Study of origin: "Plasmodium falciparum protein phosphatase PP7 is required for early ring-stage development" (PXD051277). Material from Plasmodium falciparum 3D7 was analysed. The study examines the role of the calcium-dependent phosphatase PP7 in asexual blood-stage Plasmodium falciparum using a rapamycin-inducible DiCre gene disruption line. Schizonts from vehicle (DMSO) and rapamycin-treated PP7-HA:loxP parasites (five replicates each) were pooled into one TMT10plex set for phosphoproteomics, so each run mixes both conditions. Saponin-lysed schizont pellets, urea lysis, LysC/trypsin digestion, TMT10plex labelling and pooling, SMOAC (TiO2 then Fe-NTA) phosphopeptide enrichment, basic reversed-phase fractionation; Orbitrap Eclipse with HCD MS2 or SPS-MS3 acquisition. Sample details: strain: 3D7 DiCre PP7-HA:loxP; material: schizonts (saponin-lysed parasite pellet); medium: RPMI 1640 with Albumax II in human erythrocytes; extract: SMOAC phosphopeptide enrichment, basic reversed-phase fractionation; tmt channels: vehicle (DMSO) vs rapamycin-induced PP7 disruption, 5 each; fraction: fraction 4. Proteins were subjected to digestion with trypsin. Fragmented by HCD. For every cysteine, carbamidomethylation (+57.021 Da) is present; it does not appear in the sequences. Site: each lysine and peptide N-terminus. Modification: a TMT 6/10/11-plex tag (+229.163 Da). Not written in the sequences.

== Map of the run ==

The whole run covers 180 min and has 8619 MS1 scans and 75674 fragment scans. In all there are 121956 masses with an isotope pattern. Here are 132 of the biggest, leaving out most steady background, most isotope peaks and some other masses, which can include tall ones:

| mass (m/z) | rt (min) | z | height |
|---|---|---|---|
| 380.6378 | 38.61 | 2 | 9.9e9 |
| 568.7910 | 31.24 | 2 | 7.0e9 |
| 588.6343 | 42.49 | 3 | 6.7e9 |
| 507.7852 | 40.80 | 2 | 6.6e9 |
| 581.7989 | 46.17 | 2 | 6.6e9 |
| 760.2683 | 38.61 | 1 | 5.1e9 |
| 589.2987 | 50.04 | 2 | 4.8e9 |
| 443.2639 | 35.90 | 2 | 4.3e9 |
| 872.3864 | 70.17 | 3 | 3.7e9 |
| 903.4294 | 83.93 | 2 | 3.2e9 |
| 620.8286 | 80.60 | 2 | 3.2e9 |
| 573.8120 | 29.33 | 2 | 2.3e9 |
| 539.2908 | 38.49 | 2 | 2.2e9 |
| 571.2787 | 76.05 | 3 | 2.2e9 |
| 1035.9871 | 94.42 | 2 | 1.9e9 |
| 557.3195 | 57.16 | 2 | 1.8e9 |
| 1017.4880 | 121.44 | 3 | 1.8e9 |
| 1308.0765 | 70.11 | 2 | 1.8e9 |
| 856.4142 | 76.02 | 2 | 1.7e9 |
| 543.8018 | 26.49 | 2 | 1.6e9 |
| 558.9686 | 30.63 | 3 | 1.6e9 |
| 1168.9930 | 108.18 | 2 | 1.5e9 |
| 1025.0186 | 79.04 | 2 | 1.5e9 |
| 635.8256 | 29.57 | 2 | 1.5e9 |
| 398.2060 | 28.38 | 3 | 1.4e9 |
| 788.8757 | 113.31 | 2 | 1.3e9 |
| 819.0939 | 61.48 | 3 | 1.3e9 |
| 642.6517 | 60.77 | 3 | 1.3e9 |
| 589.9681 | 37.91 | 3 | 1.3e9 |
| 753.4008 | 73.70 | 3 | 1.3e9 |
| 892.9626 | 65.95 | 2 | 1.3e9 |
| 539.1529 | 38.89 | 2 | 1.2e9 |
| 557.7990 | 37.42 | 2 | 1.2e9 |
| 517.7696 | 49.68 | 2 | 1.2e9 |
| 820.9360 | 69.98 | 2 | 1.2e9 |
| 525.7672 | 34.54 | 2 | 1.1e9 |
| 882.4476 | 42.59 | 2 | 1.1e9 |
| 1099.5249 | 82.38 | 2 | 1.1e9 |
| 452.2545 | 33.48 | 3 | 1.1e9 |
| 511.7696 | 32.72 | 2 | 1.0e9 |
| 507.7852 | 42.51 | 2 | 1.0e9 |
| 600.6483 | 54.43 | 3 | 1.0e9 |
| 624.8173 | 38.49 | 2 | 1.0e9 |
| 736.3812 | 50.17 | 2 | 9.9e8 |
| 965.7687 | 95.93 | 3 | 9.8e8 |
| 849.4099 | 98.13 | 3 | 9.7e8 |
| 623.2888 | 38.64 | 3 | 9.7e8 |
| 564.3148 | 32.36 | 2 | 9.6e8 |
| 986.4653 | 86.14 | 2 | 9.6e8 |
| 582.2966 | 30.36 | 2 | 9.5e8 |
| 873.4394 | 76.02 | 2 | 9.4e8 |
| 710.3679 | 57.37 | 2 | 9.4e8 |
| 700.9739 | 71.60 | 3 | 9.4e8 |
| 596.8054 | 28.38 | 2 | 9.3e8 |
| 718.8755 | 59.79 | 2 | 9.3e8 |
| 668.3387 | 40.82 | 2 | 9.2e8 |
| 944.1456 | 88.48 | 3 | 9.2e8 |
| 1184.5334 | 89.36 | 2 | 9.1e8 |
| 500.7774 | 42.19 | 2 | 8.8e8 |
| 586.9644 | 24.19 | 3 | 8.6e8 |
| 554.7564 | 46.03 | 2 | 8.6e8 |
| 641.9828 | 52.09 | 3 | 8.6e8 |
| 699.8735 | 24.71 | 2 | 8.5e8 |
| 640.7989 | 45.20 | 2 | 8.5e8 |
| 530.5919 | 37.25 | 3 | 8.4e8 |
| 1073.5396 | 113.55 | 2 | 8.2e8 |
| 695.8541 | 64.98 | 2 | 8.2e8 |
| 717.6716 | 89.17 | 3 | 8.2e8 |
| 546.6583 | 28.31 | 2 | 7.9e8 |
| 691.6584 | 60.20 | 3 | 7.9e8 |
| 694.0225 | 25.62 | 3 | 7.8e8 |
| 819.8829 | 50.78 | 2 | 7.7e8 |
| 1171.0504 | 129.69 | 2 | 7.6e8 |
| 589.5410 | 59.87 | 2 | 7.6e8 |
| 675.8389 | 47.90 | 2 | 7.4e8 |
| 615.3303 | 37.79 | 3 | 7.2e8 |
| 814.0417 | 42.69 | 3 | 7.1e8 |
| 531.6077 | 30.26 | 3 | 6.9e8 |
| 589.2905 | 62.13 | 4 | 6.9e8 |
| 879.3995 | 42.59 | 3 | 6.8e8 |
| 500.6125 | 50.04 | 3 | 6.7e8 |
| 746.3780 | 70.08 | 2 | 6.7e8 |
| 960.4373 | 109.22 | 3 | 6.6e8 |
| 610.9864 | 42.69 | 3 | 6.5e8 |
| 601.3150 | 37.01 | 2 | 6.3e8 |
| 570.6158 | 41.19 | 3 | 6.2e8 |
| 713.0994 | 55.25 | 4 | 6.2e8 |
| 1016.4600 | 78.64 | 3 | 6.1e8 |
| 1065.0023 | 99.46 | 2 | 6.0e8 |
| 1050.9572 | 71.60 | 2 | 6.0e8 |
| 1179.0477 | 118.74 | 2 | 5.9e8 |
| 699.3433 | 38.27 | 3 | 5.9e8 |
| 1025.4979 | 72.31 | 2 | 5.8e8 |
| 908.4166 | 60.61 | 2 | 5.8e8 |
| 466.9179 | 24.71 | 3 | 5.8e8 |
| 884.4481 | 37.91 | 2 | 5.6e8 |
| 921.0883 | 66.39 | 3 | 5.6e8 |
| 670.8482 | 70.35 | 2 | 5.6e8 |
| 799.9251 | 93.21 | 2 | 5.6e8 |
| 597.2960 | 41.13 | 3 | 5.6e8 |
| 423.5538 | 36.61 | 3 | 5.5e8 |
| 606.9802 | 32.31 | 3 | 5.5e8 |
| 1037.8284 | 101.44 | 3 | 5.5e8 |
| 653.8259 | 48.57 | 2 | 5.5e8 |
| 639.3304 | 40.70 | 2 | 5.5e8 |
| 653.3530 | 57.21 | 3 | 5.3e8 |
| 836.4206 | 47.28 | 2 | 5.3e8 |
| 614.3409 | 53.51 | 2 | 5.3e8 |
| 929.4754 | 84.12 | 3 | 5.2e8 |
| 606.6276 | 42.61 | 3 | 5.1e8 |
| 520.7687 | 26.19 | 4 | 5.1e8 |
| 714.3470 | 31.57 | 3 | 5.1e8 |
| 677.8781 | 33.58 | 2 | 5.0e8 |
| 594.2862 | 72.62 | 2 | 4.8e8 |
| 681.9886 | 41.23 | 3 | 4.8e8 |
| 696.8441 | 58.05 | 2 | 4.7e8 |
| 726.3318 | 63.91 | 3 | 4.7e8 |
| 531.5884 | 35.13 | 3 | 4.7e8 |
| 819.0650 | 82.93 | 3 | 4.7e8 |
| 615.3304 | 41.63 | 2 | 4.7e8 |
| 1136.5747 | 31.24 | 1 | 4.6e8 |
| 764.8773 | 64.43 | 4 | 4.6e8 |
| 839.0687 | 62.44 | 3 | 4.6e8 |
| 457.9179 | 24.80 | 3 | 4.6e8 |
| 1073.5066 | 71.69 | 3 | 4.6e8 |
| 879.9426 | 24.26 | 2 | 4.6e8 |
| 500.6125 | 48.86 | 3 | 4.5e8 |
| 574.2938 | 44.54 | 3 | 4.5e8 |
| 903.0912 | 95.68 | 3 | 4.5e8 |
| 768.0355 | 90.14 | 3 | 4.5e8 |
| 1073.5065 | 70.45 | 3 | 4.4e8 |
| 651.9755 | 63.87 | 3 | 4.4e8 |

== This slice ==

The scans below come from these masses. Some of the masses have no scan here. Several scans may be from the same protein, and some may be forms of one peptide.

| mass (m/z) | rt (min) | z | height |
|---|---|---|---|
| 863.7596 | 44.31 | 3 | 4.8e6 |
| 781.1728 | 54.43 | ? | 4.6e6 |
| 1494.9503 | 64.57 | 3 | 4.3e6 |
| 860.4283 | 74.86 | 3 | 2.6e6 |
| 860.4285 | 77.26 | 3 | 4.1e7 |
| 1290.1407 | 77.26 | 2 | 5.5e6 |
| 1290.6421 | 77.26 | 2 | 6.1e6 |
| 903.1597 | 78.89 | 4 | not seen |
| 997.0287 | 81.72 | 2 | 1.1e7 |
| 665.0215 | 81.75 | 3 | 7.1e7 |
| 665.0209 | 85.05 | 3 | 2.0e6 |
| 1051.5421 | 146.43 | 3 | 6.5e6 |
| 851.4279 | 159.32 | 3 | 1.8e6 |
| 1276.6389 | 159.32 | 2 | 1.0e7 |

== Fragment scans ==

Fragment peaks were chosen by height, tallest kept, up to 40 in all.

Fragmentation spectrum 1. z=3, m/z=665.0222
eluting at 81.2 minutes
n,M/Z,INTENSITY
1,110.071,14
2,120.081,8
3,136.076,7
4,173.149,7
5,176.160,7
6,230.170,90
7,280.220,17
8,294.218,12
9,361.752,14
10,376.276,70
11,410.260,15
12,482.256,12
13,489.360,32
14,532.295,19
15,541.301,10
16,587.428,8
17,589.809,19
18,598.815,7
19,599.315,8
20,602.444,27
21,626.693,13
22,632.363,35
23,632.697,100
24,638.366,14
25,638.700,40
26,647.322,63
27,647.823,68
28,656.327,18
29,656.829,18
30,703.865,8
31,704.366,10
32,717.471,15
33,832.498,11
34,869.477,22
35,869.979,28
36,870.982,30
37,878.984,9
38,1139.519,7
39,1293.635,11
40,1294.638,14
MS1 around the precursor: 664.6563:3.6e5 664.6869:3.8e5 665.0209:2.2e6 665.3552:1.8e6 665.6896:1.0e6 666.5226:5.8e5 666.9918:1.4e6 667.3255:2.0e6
Rank 1: KYS[+79.9663]EDDDIIK (99%)
Protein: Transcription elongation factor SPT6, putative (PF3D7_1406200, Q8IM32)
Fragment annotation: imm(Y) at 136.076 | intact tag at 230.170 | b1++ at 294.218 | y1 at 376.276 | b3-H3PO4++ at 410.260 | y2 at 489.360 | b5-H3PO4++ at 532.295 | b1 at 587.428 | b6-H3PO4++ at 589.809 | y3 at 602.444 | precursor-H3PO4+++ at 632.363 | b7-H3PO4++ at 647.322 | b7-H3PO4++ M+1 at 647.823 | b8-H3PO4++ at 703.865 | b8-H3PO4++ M+1 at 704.366 | y4 at 717.471 | y5 at 832.498 | b7-H3PO4 at 1293.635 | b7-H3PO4 M+1 at 1294.638

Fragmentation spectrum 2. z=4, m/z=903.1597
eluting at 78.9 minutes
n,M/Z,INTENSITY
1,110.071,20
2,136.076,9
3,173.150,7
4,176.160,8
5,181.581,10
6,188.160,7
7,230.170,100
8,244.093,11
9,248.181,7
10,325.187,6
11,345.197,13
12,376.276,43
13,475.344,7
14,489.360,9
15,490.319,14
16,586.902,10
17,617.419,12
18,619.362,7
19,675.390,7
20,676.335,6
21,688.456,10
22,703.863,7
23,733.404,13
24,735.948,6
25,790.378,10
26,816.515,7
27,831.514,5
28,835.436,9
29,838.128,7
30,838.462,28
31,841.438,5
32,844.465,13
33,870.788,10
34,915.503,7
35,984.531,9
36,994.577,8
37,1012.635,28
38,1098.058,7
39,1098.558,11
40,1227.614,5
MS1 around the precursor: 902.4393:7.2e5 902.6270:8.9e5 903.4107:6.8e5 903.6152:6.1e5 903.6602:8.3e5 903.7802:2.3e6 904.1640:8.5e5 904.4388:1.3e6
Rank 1: KIKDS[+79.9663]NDEDDSYDHS[+79.9663]S[+79.9663]INENK (50%) or KIKDS[+79.9663]NDEDDS[+79.9663]YDHS[+79.9663]SINENK (10%) or KIKDS[+79.9663]NDEDDS[+79.9663]YDHSS[+79.9663]INENK (5%) or KIKDS[+79.9663]NDEDDSY[+79.9663]DHS[+79.9663]SINENK (5%) or none of these (30%)
Same sequence; the site is what is uncertain.
Protein: Transcription elongation factor SPT6, putative (PF3D7_1406200, Q8IM32), if the peptide is right
Fragment annotation (best match): imm(H) at 110.071 | imm(Y) at 136.076 | intact tag at 230.170 | y1 at 376.276 | y2 at 490.319 | b4++ at 586.902 | y3 at 619.362 | y4 at 733.404 | b7-H3PO4++ at 735.948 | y6-H3PO4 at 915.503 | b13-H3PO4++ at 1098.058 | b13-H3PO4++ M+1 at 1098.558

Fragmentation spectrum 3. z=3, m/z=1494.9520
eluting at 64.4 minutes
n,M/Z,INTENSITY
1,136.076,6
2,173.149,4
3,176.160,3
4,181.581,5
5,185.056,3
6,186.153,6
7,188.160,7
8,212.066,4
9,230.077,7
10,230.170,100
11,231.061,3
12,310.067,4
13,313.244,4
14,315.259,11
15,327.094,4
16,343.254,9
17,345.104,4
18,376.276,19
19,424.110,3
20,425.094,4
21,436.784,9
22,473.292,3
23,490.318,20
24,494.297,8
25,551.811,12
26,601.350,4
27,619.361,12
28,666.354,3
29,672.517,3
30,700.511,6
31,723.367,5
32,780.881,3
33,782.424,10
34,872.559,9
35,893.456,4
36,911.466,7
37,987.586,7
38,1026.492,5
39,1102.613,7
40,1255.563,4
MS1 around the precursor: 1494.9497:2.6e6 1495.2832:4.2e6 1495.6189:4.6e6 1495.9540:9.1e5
Rank 1: IKGDDDNNDDDNNDNDNNDDENYDNDDEYENK selected as M+1 (80%) or none of these (20%)
Protein: Transcription elongation factor SPT6, putative (PF3D7_1406200, Q8IM32), if the peptide is right
Fragment annotation: imm(Y) at 136.076 | DN internal at 230.077 | intact tag at 230.170 | DD internal at 231.061 | a1 at 315.259 | b1 at 343.254 | DDN internal at 345.104 | y1 at 376.276 | b4++ at 436.784 | y2-NH3 at 473.292 | y2 at 490.318 | b5++ at 494.297 | b6++ at 551.811 | y3-H2O at 601.350 | y3 at 619.361 | a2 at 672.517 | b2 at 700.511 | b9++ at 723.367 | b10++ at 780.881 | y4 at 782.424 | b4 at 872.559 | y5-H2O at 893.456 | y5 at 911.466 | b5 at 987.586 | y6 at 1026.492 | b6 at 1102.613 | y8 at 1255.563

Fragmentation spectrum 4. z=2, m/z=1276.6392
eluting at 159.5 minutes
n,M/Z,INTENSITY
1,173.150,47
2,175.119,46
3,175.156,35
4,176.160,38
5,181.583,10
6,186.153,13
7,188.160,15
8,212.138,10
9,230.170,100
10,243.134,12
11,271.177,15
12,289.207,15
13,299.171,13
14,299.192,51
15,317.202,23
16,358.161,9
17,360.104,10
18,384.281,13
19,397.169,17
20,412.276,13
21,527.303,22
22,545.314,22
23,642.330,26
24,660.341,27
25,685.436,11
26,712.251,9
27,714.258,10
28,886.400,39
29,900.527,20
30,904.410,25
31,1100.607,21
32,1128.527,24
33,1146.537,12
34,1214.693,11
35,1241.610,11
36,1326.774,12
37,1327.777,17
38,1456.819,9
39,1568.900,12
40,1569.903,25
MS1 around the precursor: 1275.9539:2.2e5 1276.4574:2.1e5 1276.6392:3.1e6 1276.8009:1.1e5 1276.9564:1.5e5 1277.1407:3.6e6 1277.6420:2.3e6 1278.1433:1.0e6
Rank 1: S[+79.9663]LDDEDLELIAENTGIQVIR (99%)
Protein: Transcription elongation factor SPT6, putative (PF3D7_1406200, Q8IM32)
Fragment annotation: y1 at 175.119 | intact tag at 230.170 | y2-NH3 at 271.177 | GIQ internal at 299.171 | EDL internal at 358.161 | DDE internal at 360.104 | b1 at 397.169 | b2-H3PO4 at 412.276 | b3-H3PO4 at 527.303 | b4-H3PO4 at 642.330 | y6 at 685.436 | b6-H3PO4 at 886.400 | y8 at 900.527 | y10 at 1100.607 | b8-H3PO4 at 1128.527 | b9-H3PO4 at 1241.610 | y12 at 1326.774 | y12 M+1 at 1327.777 | y14 at 1568.900

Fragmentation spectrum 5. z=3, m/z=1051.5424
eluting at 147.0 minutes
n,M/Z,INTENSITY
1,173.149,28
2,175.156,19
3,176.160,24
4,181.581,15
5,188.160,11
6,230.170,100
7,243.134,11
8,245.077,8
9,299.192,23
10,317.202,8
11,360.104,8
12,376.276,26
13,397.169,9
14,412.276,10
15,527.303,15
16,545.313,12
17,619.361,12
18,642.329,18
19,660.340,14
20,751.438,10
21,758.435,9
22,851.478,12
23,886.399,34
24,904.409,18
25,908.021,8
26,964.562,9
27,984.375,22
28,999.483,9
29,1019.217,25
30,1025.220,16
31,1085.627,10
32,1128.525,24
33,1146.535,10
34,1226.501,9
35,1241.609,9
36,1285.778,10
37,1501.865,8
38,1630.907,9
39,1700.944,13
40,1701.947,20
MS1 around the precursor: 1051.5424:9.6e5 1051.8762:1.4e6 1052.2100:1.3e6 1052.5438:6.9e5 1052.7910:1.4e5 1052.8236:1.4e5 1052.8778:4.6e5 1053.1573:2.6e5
Against scan 4, the neutral mass is about 600.34 Da heavier. Shared peaks include that scan's b1. Moved by the same mass: scan 4's y6 to 1285.778 (y9 here), y10 to 1700.944 (y13 here).
Rank 1: S[+79.9663]LDDEDLELIAENTGIQVIRNEK (99%)
Protein: Transcription elongation factor SPT6, putative (PF3D7_1406200, Q8IM32)
Fragment annotation: intact tag at 230.170 | DDE internal at 360.104 | y1 at 376.276 | b1 at 397.169 | b2-H3PO4 at 412.276 | b3-H3PO4 at 527.303 | y3 at 619.361 | b4-H3PO4 at 642.329 | y4-NH3 at 758.435 | b6-H3PO4 at 886.399 | b6 at 984.375 | b7-H3PO4 at 999.483 | b8-H3PO4 at 1128.525 | b8 at 1226.501 | b9-H3PO4 at 1241.609 | y9 at 1285.778 | y13 at 1700.944 | y13 M+1 at 1701.947

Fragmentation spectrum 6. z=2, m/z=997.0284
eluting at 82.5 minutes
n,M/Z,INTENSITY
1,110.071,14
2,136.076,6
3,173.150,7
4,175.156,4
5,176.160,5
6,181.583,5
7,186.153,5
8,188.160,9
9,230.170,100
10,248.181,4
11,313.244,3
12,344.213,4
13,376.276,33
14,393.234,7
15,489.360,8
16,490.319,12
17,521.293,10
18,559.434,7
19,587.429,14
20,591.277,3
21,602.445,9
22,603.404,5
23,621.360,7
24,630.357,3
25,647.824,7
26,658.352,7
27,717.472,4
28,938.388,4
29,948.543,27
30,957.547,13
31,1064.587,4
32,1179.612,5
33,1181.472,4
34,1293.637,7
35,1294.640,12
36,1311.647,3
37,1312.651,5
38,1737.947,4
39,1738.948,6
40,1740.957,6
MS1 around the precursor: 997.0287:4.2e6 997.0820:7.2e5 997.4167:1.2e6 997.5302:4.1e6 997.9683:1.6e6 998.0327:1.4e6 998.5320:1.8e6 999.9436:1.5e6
Same neutral mass as scan 1, in a different charge state. Recurring here: that scan's b1, y1, y2, y3 and y4.
Rank 1: KYS[+79.9663]EDDDIIK (98%)
Protein: Transcription elongation factor SPT6, putative (PF3D7_1406200, Q8IM32)
Fragment annotation: imm(Y) at 136.076 | intact tag at 230.170 | y1 at 376.276 | y2 at 489.360 | a1 at 559.434 | b1 at 587.429 | y3 at 602.445 | y4 at 717.472 | b7-H3PO4 at 1293.637

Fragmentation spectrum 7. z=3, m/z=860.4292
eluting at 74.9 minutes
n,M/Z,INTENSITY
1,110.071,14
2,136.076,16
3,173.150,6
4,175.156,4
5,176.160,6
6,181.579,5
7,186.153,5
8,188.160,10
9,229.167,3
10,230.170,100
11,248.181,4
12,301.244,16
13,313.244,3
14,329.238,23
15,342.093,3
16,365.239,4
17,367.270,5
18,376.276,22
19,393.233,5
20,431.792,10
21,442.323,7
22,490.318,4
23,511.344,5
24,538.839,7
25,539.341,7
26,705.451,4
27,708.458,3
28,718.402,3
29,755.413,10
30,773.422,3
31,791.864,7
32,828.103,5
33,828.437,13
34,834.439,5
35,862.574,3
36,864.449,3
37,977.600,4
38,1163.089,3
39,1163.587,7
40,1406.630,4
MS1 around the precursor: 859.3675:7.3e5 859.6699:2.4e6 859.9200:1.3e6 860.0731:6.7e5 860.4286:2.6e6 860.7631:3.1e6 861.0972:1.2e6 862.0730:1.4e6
Rank 1: VIS[+79.9663]EDYENEDVDEKK (70%) or VISEDY[+79.9663]ENEDVDEKK (25%)
Same sequence; the site is what is uncertain.
Protein: Transcription elongation factor SPT6, putative (PF3D7_1406200, Q8IM32)
Fragment annotation (best match): imm(Y) at 136.076 | intact tag at 230.170 | a1 at 301.244 | b1 at 329.238 | y2++ at 367.270 | y1 at 376.276 | y3++ at 431.792 | b2 at 442.323 | b3-H3PO4 at 511.344 | y5++ at 538.839 | y5++ M+1 at 539.341 | b5-H3PO4 at 755.413 | y3 at 862.574 | y4 at 977.600

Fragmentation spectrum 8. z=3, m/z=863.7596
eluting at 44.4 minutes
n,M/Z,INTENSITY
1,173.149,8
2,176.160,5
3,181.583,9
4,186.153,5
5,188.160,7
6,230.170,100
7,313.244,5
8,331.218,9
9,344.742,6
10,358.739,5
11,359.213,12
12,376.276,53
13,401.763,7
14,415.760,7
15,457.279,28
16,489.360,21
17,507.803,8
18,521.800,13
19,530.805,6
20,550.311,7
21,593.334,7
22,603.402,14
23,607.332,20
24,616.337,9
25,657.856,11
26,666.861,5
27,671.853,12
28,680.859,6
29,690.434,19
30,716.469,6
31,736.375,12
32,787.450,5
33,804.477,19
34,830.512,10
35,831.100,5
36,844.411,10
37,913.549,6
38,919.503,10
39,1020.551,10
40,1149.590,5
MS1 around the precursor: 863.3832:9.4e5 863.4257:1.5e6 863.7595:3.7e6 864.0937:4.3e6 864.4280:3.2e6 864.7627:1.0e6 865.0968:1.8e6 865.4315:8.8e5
Rank 1: EKNT[+79.9663]EGNEETDNSNLK (99%)
Protein: Transcription elongation factor SPT6, putative (PF3D7_1406200, Q8IM32)
Fragment annotation: intact tag at 230.170 | a1 at 331.218 | b2++ at 358.739 | b1 at 359.213 | y1 at 376.276 | b3++ at 415.760 | b4-H3PO4++ at 457.279 | y2 at 489.360 | b5-H3PO4++ at 521.800 | b6-H3PO4++ at 550.311 | y3 at 603.402 | b7-H3PO4++ at 607.332 | b8-H3PO4++ at 671.853 | y4 at 690.434 | b2 at 716.469 | b9-H3PO4++ at 736.375 | y5-NH3 at 787.450 | y5 at 804.477 | b3 at 830.512 | precursor-H3PO4+++ at 831.100 | b11-H3PO4++ at 844.411 | b4-H3PO4 at 913.549 | y6 at 919.503 | y7 at 1020.551 | y8 at 1149.590

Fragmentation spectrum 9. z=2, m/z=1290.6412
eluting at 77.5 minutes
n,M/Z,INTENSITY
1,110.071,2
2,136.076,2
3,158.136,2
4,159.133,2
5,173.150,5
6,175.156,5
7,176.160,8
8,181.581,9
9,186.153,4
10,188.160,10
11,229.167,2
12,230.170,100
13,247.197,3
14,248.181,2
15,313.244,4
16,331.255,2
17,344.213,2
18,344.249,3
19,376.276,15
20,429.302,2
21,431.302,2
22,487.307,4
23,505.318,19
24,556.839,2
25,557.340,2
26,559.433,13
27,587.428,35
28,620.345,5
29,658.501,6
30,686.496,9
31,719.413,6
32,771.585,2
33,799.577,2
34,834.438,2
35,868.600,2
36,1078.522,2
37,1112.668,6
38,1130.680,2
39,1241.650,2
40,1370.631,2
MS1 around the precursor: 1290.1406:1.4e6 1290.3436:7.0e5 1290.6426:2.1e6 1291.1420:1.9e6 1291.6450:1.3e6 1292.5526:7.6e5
Rank 1: KVIS[+79.9663]EDYENEDVDEK selected as M+1 (70%) or KVISEDY[+79.9663]ENEDVDEK selected as M+1 (25%)
Same sequence; the site is what is uncertain.
Protein: Transcription elongation factor SPT6, putative (PF3D7_1406200, Q8IM32)
Fragment annotation (best match): imm(Y) at 136.076 | intact tag at 230.170 | y1 at 376.276 | y2-H2O at 487.307 | y2 at 505.318 | a1 at 559.433 | b1 at 587.428 | y3 at 620.345 | a2 at 658.501 | b2 at 686.496 | y4 at 719.413 | a3 at 771.585 | b3 at 799.577 | y5 at 834.438 | b4-H3PO4 at 868.600 | b6-H3PO4 at 1112.668

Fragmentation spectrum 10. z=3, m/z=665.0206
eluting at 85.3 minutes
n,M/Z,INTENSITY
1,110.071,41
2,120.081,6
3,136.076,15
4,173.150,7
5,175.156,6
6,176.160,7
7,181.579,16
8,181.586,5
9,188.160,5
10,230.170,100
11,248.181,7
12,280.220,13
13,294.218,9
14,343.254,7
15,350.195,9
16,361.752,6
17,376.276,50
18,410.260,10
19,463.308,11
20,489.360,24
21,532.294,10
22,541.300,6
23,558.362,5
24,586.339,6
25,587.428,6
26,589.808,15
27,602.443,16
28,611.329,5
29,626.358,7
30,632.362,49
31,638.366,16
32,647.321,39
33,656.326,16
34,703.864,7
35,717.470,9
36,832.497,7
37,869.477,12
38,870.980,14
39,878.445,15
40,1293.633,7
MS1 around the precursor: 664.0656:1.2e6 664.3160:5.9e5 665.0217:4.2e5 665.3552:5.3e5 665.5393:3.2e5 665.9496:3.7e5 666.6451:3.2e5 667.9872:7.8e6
Same neutral mass as scan 6, in a different charge state, but 3 min later. The peaks in common include scan 6's b1, y1, y2, y3 and y4.
Rank 1: KYS[+79.9663]EDDDIIK (99%)
Protein: Transcription elongation factor SPT6, putative (PF3D7_1406200, Q8IM32)
Fragment annotation: imm(Y) at 136.076 | intact tag at 230.170 | b1++ at 294.218 | y1 at 376.276 | b3-H3PO4++ at 410.260 | y2 at 489.360 | b5-H3PO4++ at 532.294 | b1 at 587.428 | b6-H3PO4++ at 589.808 | y3 at 602.443 | precursor-H3PO4+++ at 632.362 | b7-H3PO4++ at 647.321 | b8-H3PO4++ at 703.864 | y4 at 717.470 | y5 at 832.497 | b7-H3PO4 at 1293.633

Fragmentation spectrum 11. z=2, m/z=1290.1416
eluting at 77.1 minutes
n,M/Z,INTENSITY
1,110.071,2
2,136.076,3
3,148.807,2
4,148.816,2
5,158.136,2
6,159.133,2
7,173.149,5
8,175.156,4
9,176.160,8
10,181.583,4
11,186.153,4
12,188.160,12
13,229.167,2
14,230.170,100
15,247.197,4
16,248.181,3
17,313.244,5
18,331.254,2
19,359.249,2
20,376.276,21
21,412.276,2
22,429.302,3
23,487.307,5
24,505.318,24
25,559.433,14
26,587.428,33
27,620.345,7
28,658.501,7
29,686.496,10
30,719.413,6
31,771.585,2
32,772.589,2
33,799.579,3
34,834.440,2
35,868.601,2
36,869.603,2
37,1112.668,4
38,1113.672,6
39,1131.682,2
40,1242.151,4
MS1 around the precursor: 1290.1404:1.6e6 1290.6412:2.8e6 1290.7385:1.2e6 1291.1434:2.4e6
Rank 1: KVIS[+79.9663]EDYENEDVDEK (90%) or KVISEDY[+79.9663]ENEDVDEK (10%)
Same sequence; the site is what is uncertain.
Protein: Transcription elongation factor SPT6, putative (PF3D7_1406200, Q8IM32)
Fragment annotation (best match): imm(Y) at 136.076 | intact tag at 230.170 | y1-NH3 at 359.249 | y1 at 376.276 | y2-H2O at 487.307 | y2 at 505.318 | a1 at 559.433 | b1 at 587.428 | y3 at 620.345 | a2 at 658.501 | b2 at 686.496 | y4 at 719.413 | a3 at 771.585 | b3 at 799.579 | y5 at 834.440 | b4-H3PO4 at 868.601 | b4-H3PO4 M+1 at 869.603 | b6-H3PO4 at 1112.668

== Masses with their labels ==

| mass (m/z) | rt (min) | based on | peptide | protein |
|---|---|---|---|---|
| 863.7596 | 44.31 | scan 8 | EKNT[+79.9663]EGNEETDNSNLK | Transcription elongation factor SPT6, putative (Q8IM32) |
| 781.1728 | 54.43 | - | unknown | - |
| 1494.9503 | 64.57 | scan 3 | IKGDDDNNDDDNNDNDNNDDENYDNDDEYENK selected as M+1 (uncertain) | Transcription elongation factor SPT6, putative (Q8IM32), if the peptide is right |
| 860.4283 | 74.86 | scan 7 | VIS[+79.9663]EDYENEDVDEKK (site uncertain) | Transcription elongation factor SPT6, putative (Q8IM32) |
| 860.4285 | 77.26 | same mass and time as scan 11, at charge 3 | KVIS[+79.9663]EDYENEDVDEK (site uncertain) | Transcription elongation factor SPT6, putative (Q8IM32) |
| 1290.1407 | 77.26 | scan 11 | KVIS[+79.9663]EDYENEDVDEK (site uncertain) | Transcription elongation factor SPT6, putative (Q8IM32) |
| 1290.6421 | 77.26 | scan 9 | KVIS[+79.9663]EDYENEDVDEK selected as M+1 (site uncertain) | Transcription elongation factor SPT6, putative (Q8IM32) |
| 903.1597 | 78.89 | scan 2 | KIKDS[+79.9663]NDEDDSYDHS[+79.9663]S[+79.9663]INENK (uncertain) | Transcription elongation factor SPT6, putative (Q8IM32), if the peptide is right |
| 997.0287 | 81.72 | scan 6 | KYS[+79.9663]EDDDIIK | Transcription elongation factor SPT6, putative (Q8IM32) |
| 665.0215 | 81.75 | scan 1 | KYS[+79.9663]EDDDIIK | Transcription elongation factor SPT6, putative (Q8IM32) |
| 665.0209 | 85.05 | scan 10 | KYS[+79.9663]EDDDIIK | Transcription elongation factor SPT6, putative (Q8IM32) |
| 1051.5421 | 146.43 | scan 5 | S[+79.9663]LDDEDLELIAENTGIQVIRNEK | Transcription elongation factor SPT6, putative (Q8IM32) |
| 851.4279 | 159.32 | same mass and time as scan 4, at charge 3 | S[+79.9663]LDDEDLELIAENTGIQVIR | Transcription elongation factor SPT6, putative (Q8IM32) |
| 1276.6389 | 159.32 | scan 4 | S[+79.9663]LDDEDLELIAENTGIQVIR | Transcription elongation factor SPT6, putative (Q8IM32) |

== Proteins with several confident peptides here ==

- Scans 1, 4, 5, 6, 7, 8, 9, 10 and 11: 6 peptides of Transcription elongation factor SPT6, putative (PF3D7_1406200, Q8IM32). These scans cover residues 13-28, 144-159, 321-330 and 358-380 of its 2820 residues. Scans 2 and 3 may belong here too.